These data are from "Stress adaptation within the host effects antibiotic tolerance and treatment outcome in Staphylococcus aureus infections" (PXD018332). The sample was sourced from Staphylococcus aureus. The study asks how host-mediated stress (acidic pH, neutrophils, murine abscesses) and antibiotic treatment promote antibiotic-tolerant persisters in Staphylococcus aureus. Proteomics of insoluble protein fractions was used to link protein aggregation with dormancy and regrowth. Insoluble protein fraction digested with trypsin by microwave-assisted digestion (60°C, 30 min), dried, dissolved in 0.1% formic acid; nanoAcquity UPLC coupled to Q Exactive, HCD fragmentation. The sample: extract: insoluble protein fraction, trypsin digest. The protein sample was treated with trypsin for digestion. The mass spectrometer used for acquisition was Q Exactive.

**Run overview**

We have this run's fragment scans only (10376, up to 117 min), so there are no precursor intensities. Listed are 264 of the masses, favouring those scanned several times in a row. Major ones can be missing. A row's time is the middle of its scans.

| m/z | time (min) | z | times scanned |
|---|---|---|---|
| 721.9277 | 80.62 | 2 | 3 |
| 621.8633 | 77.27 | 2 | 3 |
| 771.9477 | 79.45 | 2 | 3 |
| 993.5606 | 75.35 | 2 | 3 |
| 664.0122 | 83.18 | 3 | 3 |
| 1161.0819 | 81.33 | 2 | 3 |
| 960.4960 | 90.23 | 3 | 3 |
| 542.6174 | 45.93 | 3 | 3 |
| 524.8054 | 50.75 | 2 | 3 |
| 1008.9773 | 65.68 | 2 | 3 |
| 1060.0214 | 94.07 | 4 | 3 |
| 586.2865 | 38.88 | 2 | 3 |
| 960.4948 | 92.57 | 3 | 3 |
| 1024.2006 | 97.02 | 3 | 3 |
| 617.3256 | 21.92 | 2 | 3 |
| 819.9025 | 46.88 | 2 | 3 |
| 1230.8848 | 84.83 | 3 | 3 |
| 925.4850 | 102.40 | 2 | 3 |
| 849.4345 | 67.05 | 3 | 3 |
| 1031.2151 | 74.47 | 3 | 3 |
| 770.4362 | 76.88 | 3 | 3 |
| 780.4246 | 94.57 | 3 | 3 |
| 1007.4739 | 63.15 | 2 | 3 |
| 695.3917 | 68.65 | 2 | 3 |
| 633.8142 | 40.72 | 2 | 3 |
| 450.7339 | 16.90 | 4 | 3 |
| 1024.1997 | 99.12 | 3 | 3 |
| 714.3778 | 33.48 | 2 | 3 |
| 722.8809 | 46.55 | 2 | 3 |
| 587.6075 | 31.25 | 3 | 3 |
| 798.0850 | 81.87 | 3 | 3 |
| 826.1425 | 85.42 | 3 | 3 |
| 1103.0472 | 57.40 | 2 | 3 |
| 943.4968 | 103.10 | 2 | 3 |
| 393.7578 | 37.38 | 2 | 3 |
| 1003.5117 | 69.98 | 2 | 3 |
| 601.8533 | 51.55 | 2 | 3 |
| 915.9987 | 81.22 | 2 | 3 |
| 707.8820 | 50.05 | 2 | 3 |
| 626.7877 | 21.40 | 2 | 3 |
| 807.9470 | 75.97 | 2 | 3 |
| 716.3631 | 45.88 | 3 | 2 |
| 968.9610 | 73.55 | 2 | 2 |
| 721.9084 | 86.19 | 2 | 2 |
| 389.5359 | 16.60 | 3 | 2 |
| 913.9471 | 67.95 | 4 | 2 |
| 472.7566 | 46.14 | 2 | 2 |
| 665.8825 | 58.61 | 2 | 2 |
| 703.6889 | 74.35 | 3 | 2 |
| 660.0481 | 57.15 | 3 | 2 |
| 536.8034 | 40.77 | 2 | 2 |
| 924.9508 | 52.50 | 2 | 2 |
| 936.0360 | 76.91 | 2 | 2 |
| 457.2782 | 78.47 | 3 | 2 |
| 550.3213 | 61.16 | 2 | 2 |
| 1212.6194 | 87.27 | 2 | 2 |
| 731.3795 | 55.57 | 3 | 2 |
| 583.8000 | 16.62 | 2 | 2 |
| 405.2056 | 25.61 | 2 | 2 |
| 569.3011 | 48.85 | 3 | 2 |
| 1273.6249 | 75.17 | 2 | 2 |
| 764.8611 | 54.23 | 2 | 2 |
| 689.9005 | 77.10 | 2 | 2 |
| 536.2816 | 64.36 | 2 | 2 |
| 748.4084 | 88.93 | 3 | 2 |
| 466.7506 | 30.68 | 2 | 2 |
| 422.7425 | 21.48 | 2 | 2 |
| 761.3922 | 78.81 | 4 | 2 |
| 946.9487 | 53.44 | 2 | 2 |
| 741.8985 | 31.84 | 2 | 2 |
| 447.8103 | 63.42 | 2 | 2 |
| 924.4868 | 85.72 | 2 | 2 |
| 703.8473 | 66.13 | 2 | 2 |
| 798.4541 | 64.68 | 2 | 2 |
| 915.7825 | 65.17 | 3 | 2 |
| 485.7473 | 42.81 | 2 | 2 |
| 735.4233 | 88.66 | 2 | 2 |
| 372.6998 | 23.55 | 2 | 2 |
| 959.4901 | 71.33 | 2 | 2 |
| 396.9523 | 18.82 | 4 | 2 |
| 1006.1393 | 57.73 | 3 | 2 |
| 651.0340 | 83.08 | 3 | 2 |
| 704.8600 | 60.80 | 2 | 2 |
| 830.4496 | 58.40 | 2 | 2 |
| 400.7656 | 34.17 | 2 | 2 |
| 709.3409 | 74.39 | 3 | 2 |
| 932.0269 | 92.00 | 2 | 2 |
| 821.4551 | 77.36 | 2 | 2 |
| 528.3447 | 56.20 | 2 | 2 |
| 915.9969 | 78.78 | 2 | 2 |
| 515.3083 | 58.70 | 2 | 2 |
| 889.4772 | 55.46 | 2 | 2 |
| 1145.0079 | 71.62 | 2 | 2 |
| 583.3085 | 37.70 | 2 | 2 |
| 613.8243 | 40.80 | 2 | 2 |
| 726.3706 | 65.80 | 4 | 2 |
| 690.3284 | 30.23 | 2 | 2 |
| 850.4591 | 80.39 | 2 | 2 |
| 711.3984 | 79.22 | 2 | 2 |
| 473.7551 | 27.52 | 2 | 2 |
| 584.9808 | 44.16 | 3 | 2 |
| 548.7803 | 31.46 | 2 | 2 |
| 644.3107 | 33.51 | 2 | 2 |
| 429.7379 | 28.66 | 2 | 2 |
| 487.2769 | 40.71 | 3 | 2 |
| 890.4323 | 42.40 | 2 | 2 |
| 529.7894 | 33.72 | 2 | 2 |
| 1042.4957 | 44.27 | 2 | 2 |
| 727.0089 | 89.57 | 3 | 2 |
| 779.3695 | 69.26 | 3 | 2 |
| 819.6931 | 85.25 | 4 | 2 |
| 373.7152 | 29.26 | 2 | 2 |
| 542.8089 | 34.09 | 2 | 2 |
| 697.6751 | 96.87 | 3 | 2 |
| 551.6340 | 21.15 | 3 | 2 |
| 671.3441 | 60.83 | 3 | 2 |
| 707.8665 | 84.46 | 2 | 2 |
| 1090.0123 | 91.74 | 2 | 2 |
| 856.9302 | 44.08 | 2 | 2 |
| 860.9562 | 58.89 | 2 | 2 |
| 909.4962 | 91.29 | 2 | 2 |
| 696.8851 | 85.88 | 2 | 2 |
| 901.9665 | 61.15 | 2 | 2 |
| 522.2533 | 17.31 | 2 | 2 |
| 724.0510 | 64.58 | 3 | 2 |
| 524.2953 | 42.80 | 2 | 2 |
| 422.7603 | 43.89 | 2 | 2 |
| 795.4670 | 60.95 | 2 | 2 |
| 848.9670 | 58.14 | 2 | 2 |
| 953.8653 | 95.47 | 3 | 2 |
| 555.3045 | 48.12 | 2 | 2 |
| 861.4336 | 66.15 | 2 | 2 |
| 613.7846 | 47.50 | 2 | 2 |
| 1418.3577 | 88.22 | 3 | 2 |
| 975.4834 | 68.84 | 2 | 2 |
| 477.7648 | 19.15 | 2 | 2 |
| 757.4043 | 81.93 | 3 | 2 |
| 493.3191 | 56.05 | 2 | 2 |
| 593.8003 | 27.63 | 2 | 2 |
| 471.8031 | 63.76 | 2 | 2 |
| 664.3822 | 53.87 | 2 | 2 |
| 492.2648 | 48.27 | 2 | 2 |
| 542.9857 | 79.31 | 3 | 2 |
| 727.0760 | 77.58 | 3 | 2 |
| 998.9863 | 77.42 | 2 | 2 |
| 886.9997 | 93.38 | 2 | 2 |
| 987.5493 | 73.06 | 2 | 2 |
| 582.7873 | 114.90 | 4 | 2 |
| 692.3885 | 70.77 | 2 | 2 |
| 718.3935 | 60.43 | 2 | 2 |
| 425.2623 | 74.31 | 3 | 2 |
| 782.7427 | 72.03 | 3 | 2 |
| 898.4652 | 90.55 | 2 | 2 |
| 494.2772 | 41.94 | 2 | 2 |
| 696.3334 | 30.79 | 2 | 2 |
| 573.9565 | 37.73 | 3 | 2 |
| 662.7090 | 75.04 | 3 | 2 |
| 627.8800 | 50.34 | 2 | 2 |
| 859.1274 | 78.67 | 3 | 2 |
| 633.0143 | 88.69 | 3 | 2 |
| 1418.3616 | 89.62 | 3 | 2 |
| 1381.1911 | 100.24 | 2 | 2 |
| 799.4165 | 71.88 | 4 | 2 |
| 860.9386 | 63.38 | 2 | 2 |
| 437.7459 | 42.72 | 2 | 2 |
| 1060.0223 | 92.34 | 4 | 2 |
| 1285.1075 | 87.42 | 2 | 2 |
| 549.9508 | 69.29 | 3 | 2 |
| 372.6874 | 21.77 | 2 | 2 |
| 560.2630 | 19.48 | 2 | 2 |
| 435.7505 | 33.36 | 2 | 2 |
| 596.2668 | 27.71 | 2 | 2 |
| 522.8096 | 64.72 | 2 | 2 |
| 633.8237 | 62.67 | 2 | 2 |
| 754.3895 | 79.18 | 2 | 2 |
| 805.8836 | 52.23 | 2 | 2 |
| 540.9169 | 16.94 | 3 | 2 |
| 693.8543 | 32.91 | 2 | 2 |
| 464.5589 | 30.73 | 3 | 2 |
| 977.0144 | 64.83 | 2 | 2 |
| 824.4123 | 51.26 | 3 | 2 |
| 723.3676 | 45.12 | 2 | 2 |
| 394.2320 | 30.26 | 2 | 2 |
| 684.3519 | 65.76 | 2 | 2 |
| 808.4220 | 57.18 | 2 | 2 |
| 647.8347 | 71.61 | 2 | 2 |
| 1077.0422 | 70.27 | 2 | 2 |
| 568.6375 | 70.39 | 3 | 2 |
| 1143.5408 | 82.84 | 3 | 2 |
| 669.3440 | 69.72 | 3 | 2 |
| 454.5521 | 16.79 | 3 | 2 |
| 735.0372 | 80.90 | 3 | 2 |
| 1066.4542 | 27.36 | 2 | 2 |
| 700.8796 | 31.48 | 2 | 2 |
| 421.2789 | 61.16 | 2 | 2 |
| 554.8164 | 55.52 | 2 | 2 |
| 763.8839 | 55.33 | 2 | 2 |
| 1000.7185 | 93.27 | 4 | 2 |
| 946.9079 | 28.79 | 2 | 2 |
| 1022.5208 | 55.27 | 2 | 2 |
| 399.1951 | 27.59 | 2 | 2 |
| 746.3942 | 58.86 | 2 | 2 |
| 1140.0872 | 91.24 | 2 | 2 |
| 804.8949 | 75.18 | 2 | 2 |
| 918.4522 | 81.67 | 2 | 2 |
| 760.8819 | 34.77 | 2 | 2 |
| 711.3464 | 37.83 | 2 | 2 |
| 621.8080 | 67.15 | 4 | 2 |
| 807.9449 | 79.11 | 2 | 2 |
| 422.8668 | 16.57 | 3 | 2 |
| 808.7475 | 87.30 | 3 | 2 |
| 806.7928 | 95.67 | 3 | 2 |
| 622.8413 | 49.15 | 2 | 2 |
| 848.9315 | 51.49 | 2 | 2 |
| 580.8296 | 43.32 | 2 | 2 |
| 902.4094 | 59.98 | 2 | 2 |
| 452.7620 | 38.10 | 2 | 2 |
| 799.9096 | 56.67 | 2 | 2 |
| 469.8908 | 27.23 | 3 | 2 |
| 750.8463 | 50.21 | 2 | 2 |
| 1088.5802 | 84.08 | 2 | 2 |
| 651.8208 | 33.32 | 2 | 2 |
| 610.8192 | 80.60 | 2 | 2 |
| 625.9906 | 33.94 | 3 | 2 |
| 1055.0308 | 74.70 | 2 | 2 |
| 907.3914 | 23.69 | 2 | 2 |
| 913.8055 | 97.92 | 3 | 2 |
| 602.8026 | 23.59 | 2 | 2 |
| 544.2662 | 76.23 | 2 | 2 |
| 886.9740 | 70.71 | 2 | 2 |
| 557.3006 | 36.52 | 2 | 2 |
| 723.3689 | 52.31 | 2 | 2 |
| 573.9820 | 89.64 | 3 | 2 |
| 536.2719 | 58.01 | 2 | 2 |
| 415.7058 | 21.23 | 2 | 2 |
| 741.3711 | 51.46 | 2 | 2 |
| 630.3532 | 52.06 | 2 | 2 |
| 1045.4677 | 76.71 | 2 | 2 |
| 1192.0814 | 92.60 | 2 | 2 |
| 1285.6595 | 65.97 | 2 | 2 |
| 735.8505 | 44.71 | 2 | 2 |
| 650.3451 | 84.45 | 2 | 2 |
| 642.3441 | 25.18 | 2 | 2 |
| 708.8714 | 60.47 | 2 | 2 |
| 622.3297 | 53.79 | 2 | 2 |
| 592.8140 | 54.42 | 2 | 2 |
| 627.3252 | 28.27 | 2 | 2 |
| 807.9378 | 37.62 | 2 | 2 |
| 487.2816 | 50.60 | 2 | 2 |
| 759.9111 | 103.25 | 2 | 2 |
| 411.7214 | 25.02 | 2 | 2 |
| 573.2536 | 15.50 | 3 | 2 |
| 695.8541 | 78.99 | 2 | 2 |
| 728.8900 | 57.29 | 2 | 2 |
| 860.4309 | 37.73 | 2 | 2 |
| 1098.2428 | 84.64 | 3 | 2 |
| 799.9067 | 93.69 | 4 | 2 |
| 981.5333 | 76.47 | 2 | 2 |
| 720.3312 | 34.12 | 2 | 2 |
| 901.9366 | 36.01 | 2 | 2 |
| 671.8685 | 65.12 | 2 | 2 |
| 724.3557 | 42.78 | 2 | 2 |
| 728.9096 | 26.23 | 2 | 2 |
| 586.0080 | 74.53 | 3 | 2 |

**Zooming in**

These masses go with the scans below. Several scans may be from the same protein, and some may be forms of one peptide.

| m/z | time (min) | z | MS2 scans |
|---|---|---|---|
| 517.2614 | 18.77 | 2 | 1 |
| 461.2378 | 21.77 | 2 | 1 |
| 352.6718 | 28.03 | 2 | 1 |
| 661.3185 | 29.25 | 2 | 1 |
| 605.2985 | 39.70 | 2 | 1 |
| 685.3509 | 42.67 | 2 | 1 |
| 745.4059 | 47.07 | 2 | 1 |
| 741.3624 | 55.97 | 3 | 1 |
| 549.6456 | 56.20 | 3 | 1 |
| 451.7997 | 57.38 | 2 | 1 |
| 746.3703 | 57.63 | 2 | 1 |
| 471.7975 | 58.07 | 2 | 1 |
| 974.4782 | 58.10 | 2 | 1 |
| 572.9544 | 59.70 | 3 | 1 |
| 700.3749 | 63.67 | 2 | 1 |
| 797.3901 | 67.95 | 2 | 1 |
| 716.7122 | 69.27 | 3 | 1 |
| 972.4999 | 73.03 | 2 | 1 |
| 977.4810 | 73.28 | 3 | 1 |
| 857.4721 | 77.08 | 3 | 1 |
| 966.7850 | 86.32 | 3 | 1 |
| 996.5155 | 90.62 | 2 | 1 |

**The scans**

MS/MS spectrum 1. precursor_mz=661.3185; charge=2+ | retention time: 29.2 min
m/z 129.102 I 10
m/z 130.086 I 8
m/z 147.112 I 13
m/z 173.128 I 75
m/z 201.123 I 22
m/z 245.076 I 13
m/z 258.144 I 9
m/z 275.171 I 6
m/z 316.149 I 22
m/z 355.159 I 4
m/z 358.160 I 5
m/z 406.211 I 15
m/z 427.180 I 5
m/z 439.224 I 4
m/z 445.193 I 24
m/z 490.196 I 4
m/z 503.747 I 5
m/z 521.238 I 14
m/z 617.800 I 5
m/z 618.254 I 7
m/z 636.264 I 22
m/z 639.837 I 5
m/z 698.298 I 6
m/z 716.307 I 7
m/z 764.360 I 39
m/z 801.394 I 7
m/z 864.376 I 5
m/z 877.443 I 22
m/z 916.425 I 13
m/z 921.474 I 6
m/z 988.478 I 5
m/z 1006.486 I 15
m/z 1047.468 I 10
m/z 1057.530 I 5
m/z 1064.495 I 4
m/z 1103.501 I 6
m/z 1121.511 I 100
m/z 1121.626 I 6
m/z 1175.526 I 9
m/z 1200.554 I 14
Matches:
* SIDEIKDDMQK | 0.99
Source protein: Transcription-repair-coupling factor (mfd, Q99WA0)
Annotated peaks: 129.102 [y1-H2O] | 130.086 [y1-NH3] | 147.112 [y1] | 173.128 [a2] | 201.123 [b2] | 245.076 [internal DE] | 258.144 [y2-NH3] | 275.171 [y2] | 316.149 [b3] | 358.160 [internal IDE] | 406.211 [y3] | 427.180 [b4-H2O] | 439.224 [y7^2] | 445.193 [b4] | 490.196 [internal KDDM] | 503.747 [y8^2] | 521.238 [y4] | 617.800 [y10^2] | 618.254 [y5-H2O] | 636.264 [y5] | 764.360 [y6] | 801.394 [b7] | 877.443 [y7] | 916.425 [b8] | 988.478 [y8-H2O] | 1006.486 [y8] | 1047.468 [b9] | 1103.501 [y9-H2O] | 1121.511 [y9] | 1175.526 [b10]

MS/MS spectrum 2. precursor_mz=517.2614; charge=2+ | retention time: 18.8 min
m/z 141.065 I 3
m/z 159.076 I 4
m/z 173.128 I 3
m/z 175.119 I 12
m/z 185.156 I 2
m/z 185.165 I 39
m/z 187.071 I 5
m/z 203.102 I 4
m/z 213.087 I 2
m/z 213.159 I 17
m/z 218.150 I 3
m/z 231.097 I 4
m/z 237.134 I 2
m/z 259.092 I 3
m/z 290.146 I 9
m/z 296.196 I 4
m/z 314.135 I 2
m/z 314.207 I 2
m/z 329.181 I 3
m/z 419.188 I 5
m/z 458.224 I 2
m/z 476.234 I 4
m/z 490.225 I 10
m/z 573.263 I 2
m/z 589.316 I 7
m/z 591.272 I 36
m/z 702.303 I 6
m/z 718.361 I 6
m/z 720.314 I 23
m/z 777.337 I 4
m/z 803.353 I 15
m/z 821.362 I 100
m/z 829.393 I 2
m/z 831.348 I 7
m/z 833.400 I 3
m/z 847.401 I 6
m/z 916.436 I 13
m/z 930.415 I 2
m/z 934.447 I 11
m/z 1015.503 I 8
Matches:
* VLTETAEDR | 0.99
Source protein: Transcription-repair-coupling factor (mfd, Q99WA0)
Annotated peaks: 175.119 [y1] | 185.165 [a2] | 203.102 [internal TE-CO] | 213.087 [internal TE-H2O] | 213.159 [b2] | 231.097 [internal TE] | 290.146 [y2] | 296.196 [b3-H2O] | 314.207 [b3] | 419.188 [y3] | 490.225 [y4] | 573.263 [y5-H2O] | 591.272 [y5] | 702.303 [y6-H2O] | 720.314 [y6] | 803.353 [y7-H2O] | 821.362 [y7] | 916.436 [y8-H2O] | 934.447 [y8]
Probably mixed in: GEEELEEAK/2 at m/z 517.24, with 187.071 [b2] | 218.150 [y2] | 476.234 [y4] | 589.316 [y5] | 718.361 [y6] | 847.401 [y7]

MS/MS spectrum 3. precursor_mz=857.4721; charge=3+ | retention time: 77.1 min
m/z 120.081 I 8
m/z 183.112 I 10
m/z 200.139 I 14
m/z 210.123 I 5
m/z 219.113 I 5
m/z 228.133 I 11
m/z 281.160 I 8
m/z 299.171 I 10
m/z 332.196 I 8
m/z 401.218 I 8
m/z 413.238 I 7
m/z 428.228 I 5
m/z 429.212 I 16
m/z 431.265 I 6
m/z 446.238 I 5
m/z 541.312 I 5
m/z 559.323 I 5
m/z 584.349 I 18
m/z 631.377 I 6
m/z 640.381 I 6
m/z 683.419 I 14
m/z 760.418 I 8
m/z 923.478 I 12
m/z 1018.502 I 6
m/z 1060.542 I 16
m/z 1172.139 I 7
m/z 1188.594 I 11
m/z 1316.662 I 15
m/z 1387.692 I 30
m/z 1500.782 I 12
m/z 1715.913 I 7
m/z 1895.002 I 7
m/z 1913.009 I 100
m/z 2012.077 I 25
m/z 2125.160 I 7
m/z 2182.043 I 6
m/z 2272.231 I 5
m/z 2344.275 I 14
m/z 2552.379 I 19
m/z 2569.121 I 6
Matches:
* QVAFLVPTTILAQQHYETLIER | 0.99
Source protein: Transcription-repair-coupling factor (mfd, Q99WA0)
Annotated peaks: 120.081 [imm F] | 200.139 [a2] | 210.123 [b2-H2O] | 219.113 [internal AF] | 228.133 [b2] | 281.160 [b3-H2O] | 299.171 [b3] | 332.196 [internal AFL] | 413.238 [internal PTTI] | 428.228 [b4-H2O] | 429.212 [b4-NH3] | 431.265 [internal VAFL] | 446.238 [b4] | 541.312 [b5-H2O] | 559.323 [b5] | 631.377 [y5] | 640.381 [b6-H2O] | 760.418 [y6] | 923.478 [y7] | 1060.542 [y8] | 1172.139 [y20^2] | 1188.594 [y9] | 1316.662 [y10] | 1387.692 [y11] | 1500.782 [y12] | 1895.002 [y16-H2O] | 1913.009 [y16] | 2012.077 [y17] | 2125.160 [y18] | 2272.231 [y19]

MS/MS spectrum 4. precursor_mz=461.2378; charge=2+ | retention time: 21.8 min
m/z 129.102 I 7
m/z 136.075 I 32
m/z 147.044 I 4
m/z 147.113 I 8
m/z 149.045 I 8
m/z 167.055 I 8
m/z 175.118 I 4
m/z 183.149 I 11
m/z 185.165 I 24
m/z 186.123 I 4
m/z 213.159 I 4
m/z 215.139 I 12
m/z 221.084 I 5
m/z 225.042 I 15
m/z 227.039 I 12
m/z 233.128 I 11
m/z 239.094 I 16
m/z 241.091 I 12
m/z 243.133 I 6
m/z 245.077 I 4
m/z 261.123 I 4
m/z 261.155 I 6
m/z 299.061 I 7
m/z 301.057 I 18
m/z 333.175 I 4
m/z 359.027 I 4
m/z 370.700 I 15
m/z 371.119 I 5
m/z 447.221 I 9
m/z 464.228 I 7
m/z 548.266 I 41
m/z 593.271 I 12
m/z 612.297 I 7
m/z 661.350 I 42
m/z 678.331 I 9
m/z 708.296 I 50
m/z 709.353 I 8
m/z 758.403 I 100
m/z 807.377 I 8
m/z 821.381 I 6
Matches:
* YPLTNADK | 0.99
Source protein: tRNA (guanine-N(1)-)-methyltransferase (trmD, A0A380DYJ2)
Annotated peaks: 129.102 [y1-H2O] | 136.075 [imm Y] | 147.113 [y1] | 215.139 [internal LT] | 233.128 [a2] | 261.123 [b2] | 333.175 [y3] | 370.700 [y7-H2O^2] | 447.221 [y4] | 548.266 [y5] | 612.297 [internal PLTNAD] | 661.350 [y6] | 758.403 [y7]

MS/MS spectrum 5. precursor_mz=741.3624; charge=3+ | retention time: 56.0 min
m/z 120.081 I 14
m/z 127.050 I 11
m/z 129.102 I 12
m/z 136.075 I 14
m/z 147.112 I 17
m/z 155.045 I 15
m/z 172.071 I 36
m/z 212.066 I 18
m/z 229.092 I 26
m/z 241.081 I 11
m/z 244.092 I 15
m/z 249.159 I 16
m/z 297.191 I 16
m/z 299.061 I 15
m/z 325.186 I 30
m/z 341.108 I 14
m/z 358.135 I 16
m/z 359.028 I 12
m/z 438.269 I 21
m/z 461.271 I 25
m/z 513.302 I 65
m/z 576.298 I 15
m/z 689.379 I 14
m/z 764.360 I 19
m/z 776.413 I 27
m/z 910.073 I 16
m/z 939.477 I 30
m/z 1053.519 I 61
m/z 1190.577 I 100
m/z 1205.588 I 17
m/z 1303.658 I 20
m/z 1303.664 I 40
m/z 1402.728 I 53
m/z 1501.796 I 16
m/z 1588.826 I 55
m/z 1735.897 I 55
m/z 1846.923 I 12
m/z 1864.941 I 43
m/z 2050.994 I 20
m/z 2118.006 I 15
Matches:
* NGGEEFSVVIHNYSLDQSVK | 0.99
Source protein: Uncharacterized membrane protein in llm 5'region (Q7DLB7)
Annotated peaks: 120.081 [imm F] | 129.102 [y1-H2O] | 136.075 [imm Y] | 147.112 [y1] | 155.045 [b2-NH3] | 172.071 [b2] | 212.066 [b3-NH3] | 229.092 [b3] | 244.092 [internal DQ] | 341.108 [b4-NH3] | 358.135 [b4] | 461.271 [y4] | 576.298 [y5] | 689.379 [y6] | 776.413 [y7] | 939.477 [y8] | 1053.519 [y9] | 1190.577 [y10] | 1303.664 [y11] | 1402.728 [y12] | 1501.796 [y13] | 1588.826 [y14] | 1735.897 [y15] | 1846.923 [y16-H2O] | 1864.941 [y16] | 2050.994 [y18]

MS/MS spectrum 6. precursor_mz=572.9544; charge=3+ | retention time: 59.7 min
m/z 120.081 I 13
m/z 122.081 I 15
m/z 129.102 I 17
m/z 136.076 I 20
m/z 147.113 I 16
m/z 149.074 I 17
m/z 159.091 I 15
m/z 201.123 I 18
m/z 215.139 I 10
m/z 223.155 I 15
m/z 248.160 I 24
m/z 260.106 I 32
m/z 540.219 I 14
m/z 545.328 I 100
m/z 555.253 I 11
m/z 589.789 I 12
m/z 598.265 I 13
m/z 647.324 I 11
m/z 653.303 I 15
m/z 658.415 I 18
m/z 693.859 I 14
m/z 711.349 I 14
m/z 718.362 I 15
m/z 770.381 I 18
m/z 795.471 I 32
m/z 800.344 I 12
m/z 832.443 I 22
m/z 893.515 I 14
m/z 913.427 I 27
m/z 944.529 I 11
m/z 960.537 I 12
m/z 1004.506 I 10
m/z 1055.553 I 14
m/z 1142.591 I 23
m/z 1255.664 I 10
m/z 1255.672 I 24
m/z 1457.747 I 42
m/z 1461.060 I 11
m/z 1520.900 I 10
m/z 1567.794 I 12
Matches:
* MQAMLSEMHIPSITK | 0.99
Source protein: Transcription-repair-coupling factor (mfd, Q99WA0)
Annotated peaks: 129.102 [y1-H2O] | 147.113 [y1] | 201.123 [internal LS] | 215.139 [internal IT] | 248.160 [y2] | 260.106 [b2] | 545.328 [y5] | 658.415 [y6] | 693.859 [y12^2] | 795.471 [y7] | 1055.553 [y9] | 1142.591 [y10] | 1255.672 [y11] | 1457.747 [y13] | 1567.794 [y14-H2O]

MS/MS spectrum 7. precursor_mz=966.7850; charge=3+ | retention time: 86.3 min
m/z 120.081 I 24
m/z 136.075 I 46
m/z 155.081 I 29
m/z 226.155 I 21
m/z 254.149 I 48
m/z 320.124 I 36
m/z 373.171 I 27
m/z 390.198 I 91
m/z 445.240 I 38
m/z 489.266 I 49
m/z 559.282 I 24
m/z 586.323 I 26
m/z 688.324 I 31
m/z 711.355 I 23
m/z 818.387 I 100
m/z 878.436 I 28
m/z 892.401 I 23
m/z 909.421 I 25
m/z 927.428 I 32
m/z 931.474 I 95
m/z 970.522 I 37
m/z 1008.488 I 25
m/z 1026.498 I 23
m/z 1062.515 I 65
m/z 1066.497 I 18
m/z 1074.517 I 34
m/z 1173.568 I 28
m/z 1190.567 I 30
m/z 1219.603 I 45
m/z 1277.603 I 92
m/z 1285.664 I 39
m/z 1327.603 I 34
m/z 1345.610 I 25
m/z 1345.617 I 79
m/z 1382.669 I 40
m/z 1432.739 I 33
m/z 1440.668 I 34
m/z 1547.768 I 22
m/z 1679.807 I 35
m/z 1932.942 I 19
Matches:
* QQHGFIDTVGFDLYSQMLEEAVNEK | 0.99
Source protein: Transcription-repair-coupling factor (mfd, Q99WA0)
Annotated peaks: 120.081 [imm F] | 136.075 [imm Y] | 320.124 [internal GFD] | 373.171 [y3-NH3] | 390.198 [y3] | 489.266 [y4] | 711.355 [b6] | 818.387 [y7] | 909.421 [b8-H2O] | 927.428 [b8] | 931.474 [y8] | 1008.488 [b9-H2O] | 1026.498 [b9] | 1062.515 [y9] | 1066.497 [b10-NH3] | 1190.567 [y10] | 1277.603 [y11] | 1327.603 [b12-H2O] | 1345.617 [b12] | 1440.668 [y12]

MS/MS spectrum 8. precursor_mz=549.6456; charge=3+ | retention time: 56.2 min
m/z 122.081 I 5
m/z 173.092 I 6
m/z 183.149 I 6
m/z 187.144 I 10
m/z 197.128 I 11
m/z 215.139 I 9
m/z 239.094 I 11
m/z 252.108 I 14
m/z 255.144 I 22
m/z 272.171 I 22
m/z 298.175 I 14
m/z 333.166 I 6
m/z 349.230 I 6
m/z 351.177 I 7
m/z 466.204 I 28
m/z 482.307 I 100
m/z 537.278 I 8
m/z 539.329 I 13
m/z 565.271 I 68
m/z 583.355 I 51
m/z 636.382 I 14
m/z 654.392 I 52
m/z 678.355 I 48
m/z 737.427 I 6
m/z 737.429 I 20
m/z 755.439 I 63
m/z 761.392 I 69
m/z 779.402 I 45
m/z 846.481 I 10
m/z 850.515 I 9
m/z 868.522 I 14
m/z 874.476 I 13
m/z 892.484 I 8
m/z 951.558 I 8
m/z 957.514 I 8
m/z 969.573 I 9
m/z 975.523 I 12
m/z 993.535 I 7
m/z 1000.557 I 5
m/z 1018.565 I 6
Matches:
* HNVDVLTLTATPIPR | 0.99
Source protein: Transcription-repair-coupling factor (mfd, Q99WA0)
Annotated peaks: 173.092 [internal TA] | 187.144 [internal LT-CO] | 197.128 [internal LT-H2O] | 215.139 [internal LT] | 252.108 [b2] | 255.144 [y2-NH3] | 272.171 [y2] | 333.166 [b3-H2O] | 351.177 [b3] | 466.204 [b4] | 482.307 [y4] | 537.278 [a5] | 565.271 [b5] | 583.355 [y5] | 636.382 [y6-H2O] | 654.392 [y6] | 678.355 [b6] | 737.429 [y7-H2O] | 755.439 [y7] | 761.392 [b7-H2O] | 779.402 [b7] | 850.515 [y8-H2O] | 868.522 [y8] | 874.476 [b8-H2O] | 892.484 [b8] | 951.558 [y9-H2O] | 969.573 [y9] | 975.523 [b9-H2O] | 993.535 [b9]

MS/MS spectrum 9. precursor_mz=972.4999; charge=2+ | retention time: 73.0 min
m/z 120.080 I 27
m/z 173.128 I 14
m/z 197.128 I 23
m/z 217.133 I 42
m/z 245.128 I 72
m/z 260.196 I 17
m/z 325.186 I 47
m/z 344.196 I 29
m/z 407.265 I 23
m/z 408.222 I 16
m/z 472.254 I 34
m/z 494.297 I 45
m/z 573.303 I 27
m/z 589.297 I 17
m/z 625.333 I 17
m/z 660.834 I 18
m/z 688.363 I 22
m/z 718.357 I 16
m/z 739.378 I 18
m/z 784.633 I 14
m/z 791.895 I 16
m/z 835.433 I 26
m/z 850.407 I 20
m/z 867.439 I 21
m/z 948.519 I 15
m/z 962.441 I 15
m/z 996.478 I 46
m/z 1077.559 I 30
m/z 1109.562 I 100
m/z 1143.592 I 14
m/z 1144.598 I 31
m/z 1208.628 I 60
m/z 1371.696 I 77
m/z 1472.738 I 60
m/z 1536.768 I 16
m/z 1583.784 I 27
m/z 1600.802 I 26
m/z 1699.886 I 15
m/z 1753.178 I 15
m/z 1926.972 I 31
Matches:
* FPVQTYVLEQNMSFIK | 0.99
Source protein: Transcription-repair-coupling factor (mfd, Q99WA0)
Annotated peaks: 120.080 [imm F] | 197.128 [internal PV] | 217.133 [a2] | 245.128 [b2] | 260.196 [y2] | 325.186 [internal PVQ] | 344.196 [b3] | 407.265 [y3] | 472.254 [b4] | 494.297 [y4] | 573.303 [b5] | 589.297 [internal PVQTY] | 625.333 [y5] | 688.363 [internal PVQTYV] | 718.357 [b6-H2O] | 739.378 [y6] | 791.895 [y13-H2O^2] | 835.433 [b7] | 850.407 [y7-NH3] | 867.439 [y7] | 948.519 [b8] | 996.478 [y8] | 1077.559 [b9] | 1109.562 [y9] | 1208.628 [y10] | 1371.696 [y11] | 1472.738 [y12] | 1583.784 [y13-NH3] | 1600.802 [y13] | 1699.886 [y14]

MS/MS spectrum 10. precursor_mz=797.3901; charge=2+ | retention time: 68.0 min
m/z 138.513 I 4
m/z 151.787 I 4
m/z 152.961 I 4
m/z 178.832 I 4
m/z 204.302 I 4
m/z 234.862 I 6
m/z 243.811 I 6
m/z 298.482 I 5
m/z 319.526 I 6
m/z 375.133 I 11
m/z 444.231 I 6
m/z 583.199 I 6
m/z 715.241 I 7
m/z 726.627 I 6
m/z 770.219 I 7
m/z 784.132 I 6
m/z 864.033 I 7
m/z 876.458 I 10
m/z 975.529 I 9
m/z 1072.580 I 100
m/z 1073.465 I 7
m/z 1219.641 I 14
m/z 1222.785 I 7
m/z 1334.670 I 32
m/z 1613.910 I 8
Matches:
* MQDFPVEIQLMSR | 0.90
Source protein: Transcription-repair-coupling factor (mfd, Q99WA0)
Annotated peaks: 375.133 [b3] | 876.458 [y7] | 975.529 [y8] | 1072.580 [y9] | 1219.641 [y10] | 1334.670 [y11]

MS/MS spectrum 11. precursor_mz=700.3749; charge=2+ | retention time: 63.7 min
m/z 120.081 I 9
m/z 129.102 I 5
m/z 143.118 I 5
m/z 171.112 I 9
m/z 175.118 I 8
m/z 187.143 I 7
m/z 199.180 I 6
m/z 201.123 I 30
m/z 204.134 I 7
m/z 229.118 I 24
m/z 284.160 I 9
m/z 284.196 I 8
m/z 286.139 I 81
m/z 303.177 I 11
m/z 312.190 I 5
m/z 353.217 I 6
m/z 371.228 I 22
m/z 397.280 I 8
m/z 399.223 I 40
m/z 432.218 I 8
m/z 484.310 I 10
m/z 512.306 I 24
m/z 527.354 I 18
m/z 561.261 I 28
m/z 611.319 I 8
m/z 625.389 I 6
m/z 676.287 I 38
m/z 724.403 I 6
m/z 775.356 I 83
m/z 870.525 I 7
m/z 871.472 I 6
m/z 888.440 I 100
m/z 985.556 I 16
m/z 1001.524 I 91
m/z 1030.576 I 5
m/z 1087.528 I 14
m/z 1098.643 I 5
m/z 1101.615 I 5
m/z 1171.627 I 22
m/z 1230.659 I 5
Matches:
* DLGLLIVDEEQR | 0.99
Source protein: Transcription-repair-coupling factor (mfd, Q99WA0)
Annotated peaks: 143.118 [internal LG-CO] | 171.112 [internal LG] | 175.118 [y1] | 201.123 [a2] | 229.118 [b2] | 284.196 [internal LGL] | 286.139 [b3] | 303.177 [y2] | 371.228 [a4] | 397.280 [internal LGLL] | 399.223 [b4] | 432.218 [y3] | 484.310 [a5] | 512.306 [b5] | 561.261 [y4] | 625.389 [b6] | 676.287 [y5] | 775.356 [y6] | 888.440 [y7] | 1001.524 [y8] | 1171.627 [y10]

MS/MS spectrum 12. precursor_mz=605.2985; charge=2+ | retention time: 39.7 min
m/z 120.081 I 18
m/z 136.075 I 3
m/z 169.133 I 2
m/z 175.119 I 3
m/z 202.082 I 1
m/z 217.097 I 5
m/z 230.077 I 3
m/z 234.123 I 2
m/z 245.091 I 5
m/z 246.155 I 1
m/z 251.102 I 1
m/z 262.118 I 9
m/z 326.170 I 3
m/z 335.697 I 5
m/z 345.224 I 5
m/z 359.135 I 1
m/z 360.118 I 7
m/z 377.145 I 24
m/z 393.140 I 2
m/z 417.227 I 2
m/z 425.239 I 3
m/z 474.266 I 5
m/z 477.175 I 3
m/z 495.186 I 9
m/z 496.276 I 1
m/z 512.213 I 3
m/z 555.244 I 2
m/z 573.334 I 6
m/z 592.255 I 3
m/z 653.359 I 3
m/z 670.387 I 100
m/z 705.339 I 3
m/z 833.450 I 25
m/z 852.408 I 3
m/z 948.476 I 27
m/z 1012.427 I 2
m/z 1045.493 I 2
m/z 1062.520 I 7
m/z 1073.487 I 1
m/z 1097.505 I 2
Matches:
* FNDYPVEVAR | 0.99
Source protein: Transcription-repair-coupling factor (mfd, Q99WA0)
Annotated peaks: 120.081 [imm F] | 136.075 [imm Y] | 175.119 [y1] | 202.082 [internal ND-CO] | 230.077 [internal ND] | 234.123 [a2] | 245.091 [b2-NH3] | 246.155 [y2] | 262.118 [b2] | 326.170 [internal PVE] | 335.697 [y6^2] | 345.224 [y3] | 359.135 [b3-H2O] | 360.118 [b3-NH3] | 377.145 [b3] | 393.140 [internal NDY] | 417.227 [y7^2] | 425.239 [internal PVEV] | 474.266 [y4] | 496.276 [internal PVEVA] | 573.334 [y5] | 653.359 [y6-NH3] | 670.387 [y6] | 833.450 [y7] | 948.476 [y8] | 1045.493 [y9-NH3] | 1062.520 [y9]

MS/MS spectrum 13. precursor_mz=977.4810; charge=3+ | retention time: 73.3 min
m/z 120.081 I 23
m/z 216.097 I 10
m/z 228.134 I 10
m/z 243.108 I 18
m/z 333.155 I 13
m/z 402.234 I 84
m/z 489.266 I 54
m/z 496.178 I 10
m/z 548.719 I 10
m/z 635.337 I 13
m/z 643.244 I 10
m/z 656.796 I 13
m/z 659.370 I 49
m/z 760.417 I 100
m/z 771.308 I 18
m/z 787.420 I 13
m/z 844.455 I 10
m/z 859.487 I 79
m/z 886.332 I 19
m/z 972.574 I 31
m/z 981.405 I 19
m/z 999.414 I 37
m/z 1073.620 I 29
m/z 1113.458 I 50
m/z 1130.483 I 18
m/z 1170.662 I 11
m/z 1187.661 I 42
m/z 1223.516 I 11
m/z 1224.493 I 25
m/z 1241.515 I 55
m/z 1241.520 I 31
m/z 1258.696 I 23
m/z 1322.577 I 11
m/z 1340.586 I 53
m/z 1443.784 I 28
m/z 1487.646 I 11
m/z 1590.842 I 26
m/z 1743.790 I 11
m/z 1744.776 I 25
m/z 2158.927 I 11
Matches:
* EDNHFQDLNQVFGQANTLVTGLSPSAK | 0.99
Source protein: Transcription-repair-coupling factor (mfd, Q99WA0)
Annotated peaks: 120.081 [imm F] | 216.097 [internal NT] | 228.134 [internal LN] | 243.108 [internal NQ] | 333.155 [internal FGQ] | 402.234 [y4] | 489.266 [y5] | 496.178 [b4] | 548.719 [b9-NH3^2] | 643.244 [b5] | 659.370 [y7] | 760.417 [y8] | 771.308 [b6] | 787.420 [y16-NH3^2] | 859.487 [y9] | 886.332 [b7] | 972.574 [y10] | 981.405 [b8-H2O] | 999.414 [b8] | 1073.620 [y11] | 1113.458 [b9] | 1187.661 [y12] | 1223.516 [b10-H2O] | 1224.493 [b10-NH3] | 1241.520 [b10] | 1258.696 [y13] | 1322.577 [b11-H2O] | 1340.586 [b11] | 1443.784 [y15] | 1487.646 [b12] | 1590.842 [y16] | 1743.790 [b15]

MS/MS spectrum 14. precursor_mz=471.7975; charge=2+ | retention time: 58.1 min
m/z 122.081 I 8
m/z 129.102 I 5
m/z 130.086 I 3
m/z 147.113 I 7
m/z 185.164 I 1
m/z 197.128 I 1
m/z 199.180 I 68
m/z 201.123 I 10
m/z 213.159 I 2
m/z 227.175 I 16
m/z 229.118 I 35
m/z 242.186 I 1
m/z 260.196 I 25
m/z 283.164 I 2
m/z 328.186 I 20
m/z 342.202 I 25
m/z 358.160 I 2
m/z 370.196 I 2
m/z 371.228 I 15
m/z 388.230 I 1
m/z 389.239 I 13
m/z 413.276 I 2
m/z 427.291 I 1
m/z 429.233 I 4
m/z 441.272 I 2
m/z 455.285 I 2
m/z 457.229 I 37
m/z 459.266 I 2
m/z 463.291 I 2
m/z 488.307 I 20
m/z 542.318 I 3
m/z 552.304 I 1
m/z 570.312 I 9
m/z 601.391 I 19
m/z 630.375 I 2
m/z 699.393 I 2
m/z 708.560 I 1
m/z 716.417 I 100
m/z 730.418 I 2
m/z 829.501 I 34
Matches:
* LLDIVEIK | 0.99
Source protein: Transcription-repair-coupling factor (mfd, Q99WA0)
Annotated peaks: 129.102 [y1-H2O] | 130.086 [y1-NH3] | 147.113 [y1] | 185.164 [internal IV-CO] | 199.180 [a2] | 201.123 [internal LD-CO] | 213.159 [internal IV] | 227.175 [b2] | 229.118 [internal LD] | 242.186 [y2-H2O] | 260.196 [y2] | 328.186 [internal DIV] | 342.202 [b3] | 371.228 [y3-H2O] | 389.239 [y3] | 427.291 [a4] | 441.272 [internal LDIV] | 455.285 [b4] | 457.229 [internal DIVE] | 488.307 [y4] | 601.391 [y5] | 699.393 [y6-NH3] | 716.417 [y6] | 829.501 [y7]

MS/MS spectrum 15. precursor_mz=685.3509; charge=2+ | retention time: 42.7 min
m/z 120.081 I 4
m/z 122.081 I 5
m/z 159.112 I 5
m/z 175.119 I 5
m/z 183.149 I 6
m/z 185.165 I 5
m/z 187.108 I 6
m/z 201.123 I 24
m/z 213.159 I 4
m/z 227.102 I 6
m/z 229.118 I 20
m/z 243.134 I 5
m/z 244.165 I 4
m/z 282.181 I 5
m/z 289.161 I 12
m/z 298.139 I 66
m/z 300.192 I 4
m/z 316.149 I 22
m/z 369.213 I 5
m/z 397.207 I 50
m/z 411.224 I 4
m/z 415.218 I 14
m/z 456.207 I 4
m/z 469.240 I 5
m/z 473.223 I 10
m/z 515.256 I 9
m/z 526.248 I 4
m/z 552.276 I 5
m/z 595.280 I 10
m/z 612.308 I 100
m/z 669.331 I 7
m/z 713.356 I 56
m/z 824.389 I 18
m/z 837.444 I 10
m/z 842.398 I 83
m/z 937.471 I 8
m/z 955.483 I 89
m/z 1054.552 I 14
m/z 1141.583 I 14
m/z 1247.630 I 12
Matches:
* DLSVIETPPENR | 0.99
Source protein: Transcription-repair-coupling factor (mfd, Q99WA0)
Annotated peaks: 159.112 [internal SV-CO] | 175.119 [y1] | 185.165 [internal VI-CO] | 187.108 [internal SV] | 201.123 [a2] | 213.159 [internal VI] | 227.102 [internal PE] | 229.118 [b2] | 243.134 [internal IE] | 282.181 [internal LSV-H2O] | 289.161 [y2] | 298.139 [b3-H2O] | 300.192 [internal LSV] | 316.149 [b3] | 397.207 [b4-H2O] | 415.218 [b4] | 469.240 [y8-H2O^2] | 515.256 [y4] | 595.280 [y5-NH3] | 612.308 [y5] | 713.356 [y6] | 824.389 [y7-H2O] | 842.398 [y7] | 937.471 [y8-H2O] | 955.483 [y8] | 1054.552 [y9] | 1141.583 [y10]

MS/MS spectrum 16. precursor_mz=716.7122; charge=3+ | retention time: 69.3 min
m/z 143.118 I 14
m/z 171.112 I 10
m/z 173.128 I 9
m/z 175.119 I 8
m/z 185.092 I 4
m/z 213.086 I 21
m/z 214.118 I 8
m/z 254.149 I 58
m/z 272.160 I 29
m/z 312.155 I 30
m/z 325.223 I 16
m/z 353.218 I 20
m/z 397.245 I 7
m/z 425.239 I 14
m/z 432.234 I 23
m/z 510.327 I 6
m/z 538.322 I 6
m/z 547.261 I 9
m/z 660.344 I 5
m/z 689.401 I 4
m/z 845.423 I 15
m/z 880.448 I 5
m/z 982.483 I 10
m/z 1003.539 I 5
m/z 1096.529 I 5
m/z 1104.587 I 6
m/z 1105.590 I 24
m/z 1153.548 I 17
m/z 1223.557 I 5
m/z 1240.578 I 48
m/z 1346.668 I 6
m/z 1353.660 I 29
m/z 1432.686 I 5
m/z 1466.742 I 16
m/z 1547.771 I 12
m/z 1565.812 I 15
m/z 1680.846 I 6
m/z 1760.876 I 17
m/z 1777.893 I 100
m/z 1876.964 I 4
Matches:
* GLTVPDVLLSGNHANIDAWR | 0.99
Source protein: tRNA (guanine-N(1)-)-methyltransferase (trmD, A0A380DYJ2)
Annotated peaks: 143.118 [a2] | 171.112 [b2] | 175.119 [y1] | 185.092 [internal PD-CO] | 213.086 [internal PD] | 254.149 [b3-H2O] | 272.160 [b3] | 312.155 [internal VPD] | 353.218 [b4-H2O] | 425.239 [internal PDVL] | 432.234 [y3] | 538.322 [internal PDVLL] | 547.261 [y4] | 660.344 [y5] | 845.423 [y7] | 880.448 [y16-H2O^2] | 982.483 [y8] | 1096.529 [y9] | 1153.548 [y10] | 1223.557 [y11-NH3] | 1240.578 [y11] | 1353.660 [y12] | 1466.742 [y13] | 1565.812 [y14] | 1680.846 [y15] | 1760.876 [y16-NH3] | 1777.893 [y16] | 1876.964 [y17]

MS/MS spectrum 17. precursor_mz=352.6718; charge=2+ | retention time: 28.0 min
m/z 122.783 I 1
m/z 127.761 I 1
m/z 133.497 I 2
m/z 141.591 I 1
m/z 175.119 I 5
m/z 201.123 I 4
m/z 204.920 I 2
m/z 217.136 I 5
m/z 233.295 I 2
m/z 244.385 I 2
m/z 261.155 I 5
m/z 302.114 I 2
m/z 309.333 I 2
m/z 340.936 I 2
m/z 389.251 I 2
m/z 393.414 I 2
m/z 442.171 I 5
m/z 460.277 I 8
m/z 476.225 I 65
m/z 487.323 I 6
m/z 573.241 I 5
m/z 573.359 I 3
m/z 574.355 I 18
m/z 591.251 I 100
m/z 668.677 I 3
Matches: none found

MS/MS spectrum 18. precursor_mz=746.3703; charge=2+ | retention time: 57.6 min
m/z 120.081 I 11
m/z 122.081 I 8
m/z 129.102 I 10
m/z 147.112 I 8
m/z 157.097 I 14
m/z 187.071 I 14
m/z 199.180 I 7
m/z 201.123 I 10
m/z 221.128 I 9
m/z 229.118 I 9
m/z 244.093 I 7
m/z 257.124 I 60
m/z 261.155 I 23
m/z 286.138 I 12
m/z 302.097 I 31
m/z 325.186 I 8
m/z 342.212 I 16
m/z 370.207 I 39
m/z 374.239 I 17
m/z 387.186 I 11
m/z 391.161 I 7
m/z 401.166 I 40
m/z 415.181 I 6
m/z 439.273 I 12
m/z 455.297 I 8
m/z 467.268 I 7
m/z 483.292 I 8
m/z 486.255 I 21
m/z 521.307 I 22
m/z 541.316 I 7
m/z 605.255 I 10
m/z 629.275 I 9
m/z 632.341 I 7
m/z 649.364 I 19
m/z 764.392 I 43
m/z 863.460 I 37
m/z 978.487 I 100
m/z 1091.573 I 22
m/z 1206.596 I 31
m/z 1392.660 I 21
Matches:
* VGEDIDVDQFLNK | 0.99
Source protein: Transcription-repair-coupling factor (mfd, Q99WA0)
Annotated peaks: 120.081 [imm F] | 129.102 [a2] | 147.112 [y1] | 157.097 [b2] | 187.071 [internal GE] | 201.123 [internal DI-CO] | 229.118 [internal DI] | 244.093 [internal DQ] | 261.155 [y2] | 286.138 [b3] | 302.097 [internal GED] | 374.239 [y3] | 391.161 [internal DQF] | 401.166 [b4] | 415.181 [internal GEDI] | 521.307 [y4] | 629.275 [b6] | 632.341 [y5-NH3] | 649.364 [y5] | 764.392 [y6] | 863.460 [y7] | 978.487 [y8] | 1091.573 [y9] | 1206.596 [y10] | 1392.660 [y12]

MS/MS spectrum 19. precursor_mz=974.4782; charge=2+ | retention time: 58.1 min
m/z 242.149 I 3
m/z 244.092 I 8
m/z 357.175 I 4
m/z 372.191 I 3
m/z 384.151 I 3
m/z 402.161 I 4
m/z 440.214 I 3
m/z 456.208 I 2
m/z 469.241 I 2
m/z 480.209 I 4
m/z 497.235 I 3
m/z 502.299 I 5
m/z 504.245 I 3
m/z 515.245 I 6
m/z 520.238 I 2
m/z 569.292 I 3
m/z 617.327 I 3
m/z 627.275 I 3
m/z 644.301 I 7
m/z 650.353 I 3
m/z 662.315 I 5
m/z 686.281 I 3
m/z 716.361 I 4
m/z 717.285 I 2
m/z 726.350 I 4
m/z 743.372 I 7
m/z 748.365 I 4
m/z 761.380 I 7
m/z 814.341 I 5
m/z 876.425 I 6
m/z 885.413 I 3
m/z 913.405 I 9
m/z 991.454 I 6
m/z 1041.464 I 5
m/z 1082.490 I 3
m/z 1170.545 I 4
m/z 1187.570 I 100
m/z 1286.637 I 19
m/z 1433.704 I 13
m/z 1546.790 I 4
Matches:
* GTDQLFVPVDQMDQVQK | 0.99
Source protein: Transcription-repair-coupling factor (mfd, Q99WA0)
Annotated peaks: 242.149 [internal QL] | 244.092 [internal DQ] | 357.175 [internal DQL] | 384.151 [b4-H2O] | 402.161 [b4] | 440.214 [internal PVDQ] | 497.235 [b5-H2O] | 502.299 [y4] | 504.245 [internal DQLF] | 515.245 [b5] | 617.327 [y5] | 644.301 [b6-H2O] | 662.315 [b6] | 686.281 [internal PVDQMD] | 743.372 [b7-H2O] | 748.365 [y6] | 761.380 [b7] | 876.425 [y7] | 991.454 [y8] | 1170.545 [y10-NH3] | 1187.570 [y10] | 1286.637 [y11] | 1433.704 [y12] | 1546.790 [y13]

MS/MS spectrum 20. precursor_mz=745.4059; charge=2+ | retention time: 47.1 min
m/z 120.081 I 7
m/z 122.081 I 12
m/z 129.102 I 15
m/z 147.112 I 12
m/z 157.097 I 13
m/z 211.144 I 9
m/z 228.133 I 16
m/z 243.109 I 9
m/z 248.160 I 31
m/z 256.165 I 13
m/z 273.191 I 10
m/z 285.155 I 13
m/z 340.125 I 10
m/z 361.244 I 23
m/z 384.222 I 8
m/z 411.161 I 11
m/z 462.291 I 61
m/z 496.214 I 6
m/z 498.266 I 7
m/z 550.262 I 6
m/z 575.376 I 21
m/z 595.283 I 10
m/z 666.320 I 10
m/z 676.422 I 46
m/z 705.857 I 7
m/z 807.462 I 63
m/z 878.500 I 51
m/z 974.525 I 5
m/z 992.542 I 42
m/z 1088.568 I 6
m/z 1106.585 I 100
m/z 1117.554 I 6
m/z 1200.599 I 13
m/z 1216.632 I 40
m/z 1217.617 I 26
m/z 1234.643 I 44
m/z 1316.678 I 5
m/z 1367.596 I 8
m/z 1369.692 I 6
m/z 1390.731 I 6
Matches:
* VGVQNNAMTITLTK | 0.99
Source protein: Transcription-repair-coupling factor (mfd, Q99WA0)
Annotated peaks: 129.102 [a2] | 147.112 [y1] | 157.097 [b2] | 228.133 [internal VQ] | 243.109 [internal QN] | 248.160 [y2] | 256.165 [b3] | 285.155 [internal GVQ] | 361.244 [y3] | 384.222 [b4] | 462.291 [y4] | 498.266 [b5] | 575.376 [y5] | 595.283 [b6-NH3] | 666.320 [b7-NH3] | 676.422 [y6] | 807.462 [y7] | 878.500 [y8] | 974.525 [y9-H2O] | 992.542 [y9] | 1088.568 [y10-H2O] | 1106.585 [y10] | 1216.632 [y11-H2O] | 1217.617 [y11-NH3] | 1234.643 [y11] | 1316.678 [y12-NH3] | 1390.731 [y13]

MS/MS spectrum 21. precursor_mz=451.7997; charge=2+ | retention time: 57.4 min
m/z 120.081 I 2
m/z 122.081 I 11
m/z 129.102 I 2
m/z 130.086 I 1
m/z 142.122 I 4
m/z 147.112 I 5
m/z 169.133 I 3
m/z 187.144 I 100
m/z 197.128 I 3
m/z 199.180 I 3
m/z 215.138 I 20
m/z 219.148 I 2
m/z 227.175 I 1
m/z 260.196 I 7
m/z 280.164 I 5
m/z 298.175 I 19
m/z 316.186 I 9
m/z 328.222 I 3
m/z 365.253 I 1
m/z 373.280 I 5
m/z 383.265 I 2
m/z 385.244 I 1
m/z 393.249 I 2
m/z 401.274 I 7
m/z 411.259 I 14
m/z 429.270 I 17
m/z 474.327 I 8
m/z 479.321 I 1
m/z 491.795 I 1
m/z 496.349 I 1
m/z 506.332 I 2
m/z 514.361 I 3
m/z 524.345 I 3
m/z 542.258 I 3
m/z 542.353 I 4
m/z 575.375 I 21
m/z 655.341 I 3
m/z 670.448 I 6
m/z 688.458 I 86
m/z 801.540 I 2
Matches:
* TILTTLIK | 0.50
* TILTTLLK | 0.50
The I/L forms fit the peaks equally well.
Source protein: Transcription-repair-coupling factor (mfd, Q99WA0)
Annotated peaks, assuming the first: 129.102 [y1-H2O] | 130.086 [y1-NH3] | 147.112 [y1] | 187.144 [a2] | 197.128 [b2-H2O] | 199.180 [internal IL-CO] | 215.138 [b2] | 227.175 [internal IL] | 260.196 [y2] | 298.175 [internal LTT-H2O] | 316.186 [internal LTT] | 328.222 [b3] | 373.280 [y3] | 401.274 [y7^2] | 411.259 [b4-H2O] | 429.270 [b4] | 474.327 [y4] | 575.375 [y5] | 670.448 [y6-H2O] | 688.458 [y6] | 801.540 [y7]

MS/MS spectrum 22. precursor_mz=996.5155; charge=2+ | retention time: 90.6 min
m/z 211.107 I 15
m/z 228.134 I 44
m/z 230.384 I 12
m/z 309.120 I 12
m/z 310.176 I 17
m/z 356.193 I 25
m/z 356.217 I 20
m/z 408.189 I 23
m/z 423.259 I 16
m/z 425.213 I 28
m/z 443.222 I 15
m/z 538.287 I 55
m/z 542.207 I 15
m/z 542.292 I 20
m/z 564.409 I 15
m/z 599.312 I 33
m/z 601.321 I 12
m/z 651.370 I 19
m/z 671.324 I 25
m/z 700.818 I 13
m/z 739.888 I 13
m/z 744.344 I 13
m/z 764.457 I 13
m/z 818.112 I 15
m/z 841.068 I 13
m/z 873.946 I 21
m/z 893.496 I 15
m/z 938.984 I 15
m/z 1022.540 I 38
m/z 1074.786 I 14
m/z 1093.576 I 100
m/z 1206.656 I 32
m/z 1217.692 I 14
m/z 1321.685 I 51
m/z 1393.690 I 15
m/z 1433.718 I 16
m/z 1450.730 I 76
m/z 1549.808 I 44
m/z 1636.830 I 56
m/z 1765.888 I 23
Matches:
* VQQSVEDIAEELIDLYK | 0.99
Source protein: Transcription-repair-coupling factor (mfd, Q99WA0)
Annotated peaks: 211.107 [b2-NH3] | 228.134 [b2] | 310.176 [y2] | 356.193 [b3] | 356.217 [internal ELI] | 423.259 [y3] | 425.213 [b4-H2O] | 443.222 [b4] | 538.287 [y4] | 542.292 [b5] | 651.370 [y5] | 764.457 [y6] | 873.946 [y15-H2O^2] | 893.496 [y7] | 1022.540 [y8] | 1093.576 [y9] | 1206.656 [y10] | 1321.685 [y11] | 1450.730 [y12] | 1549.808 [y13] | 1636.830 [y14]

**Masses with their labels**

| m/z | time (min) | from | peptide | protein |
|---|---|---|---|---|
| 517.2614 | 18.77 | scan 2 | VLTETAEDR | mfd |
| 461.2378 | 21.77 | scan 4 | YPLTNADK | trmD |
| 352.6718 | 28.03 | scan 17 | unassigned | - |
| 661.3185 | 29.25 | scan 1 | SIDEIKDDMQK | mfd |
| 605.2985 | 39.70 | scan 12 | FNDYPVEVAR | mfd |
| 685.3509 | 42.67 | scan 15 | DLSVIETPPENR | mfd |
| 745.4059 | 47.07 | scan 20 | VGVQNNAMTITLTK | mfd |
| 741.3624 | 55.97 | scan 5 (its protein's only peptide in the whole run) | NGGEEFSVVIHNYSLDQSVK | Uncharacterized membrane protein in llm 5'region (Q7DLB7) (rests on one peptide) |
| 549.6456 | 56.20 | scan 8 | HNVDVLTLTATPIPR | mfd |
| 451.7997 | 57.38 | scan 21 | TILTTLIK (I or L uncertain) | mfd |
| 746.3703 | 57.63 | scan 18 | VGEDIDVDQFLNK | mfd |
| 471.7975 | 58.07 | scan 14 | LLDIVEIK | mfd |
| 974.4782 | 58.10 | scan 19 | GTDQLFVPVDQMDQVQK | mfd |
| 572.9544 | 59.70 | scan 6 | MQAMLSEMHIPSITK | mfd |
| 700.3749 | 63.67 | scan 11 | DLGLLIVDEEQR | mfd |
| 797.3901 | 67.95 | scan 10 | MQDFPVEIQLMSR | mfd |
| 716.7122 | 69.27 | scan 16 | GLTVPDVLLSGNHANIDAWR | trmD |
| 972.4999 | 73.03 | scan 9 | FPVQTYVLEQNMSFIK | mfd |
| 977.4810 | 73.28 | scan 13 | EDNHFQDLNQVFGQANTLVTGLSPSAK | mfd |
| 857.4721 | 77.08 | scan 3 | QVAFLVPTTILAQQHYETLIER | mfd |
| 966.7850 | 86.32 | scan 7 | QQHGFIDTVGFDLYSQMLEEAVNEK | mfd |
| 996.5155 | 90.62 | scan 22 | VQQSVEDIAEELIDLYK | mfd |

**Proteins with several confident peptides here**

- Scans 1, 2, 3, 6, 7, 8, 9, 10, 11, 12, 13, 14, 15, 18, 19, 20, 21 and 22: 18 peptides of Transcription-repair-coupling factor (mfd, Q99WA0). These scans cover residues 2-36, 142-154, 418-432, 533-549, 575-591, 626-636, 669-703, 740-751, 765-779, 790-817, 939-947, 980-1004, 1065-1082 and 1130-1143 of its 1168 residues.
- Scans 4 and 16: 2 peptides of tRNA (guanine-N(1)-)-methyltransferase (trmD, A0A380DYJ2). These scans cover residues 187-206 and 225-232 of its 245 residues.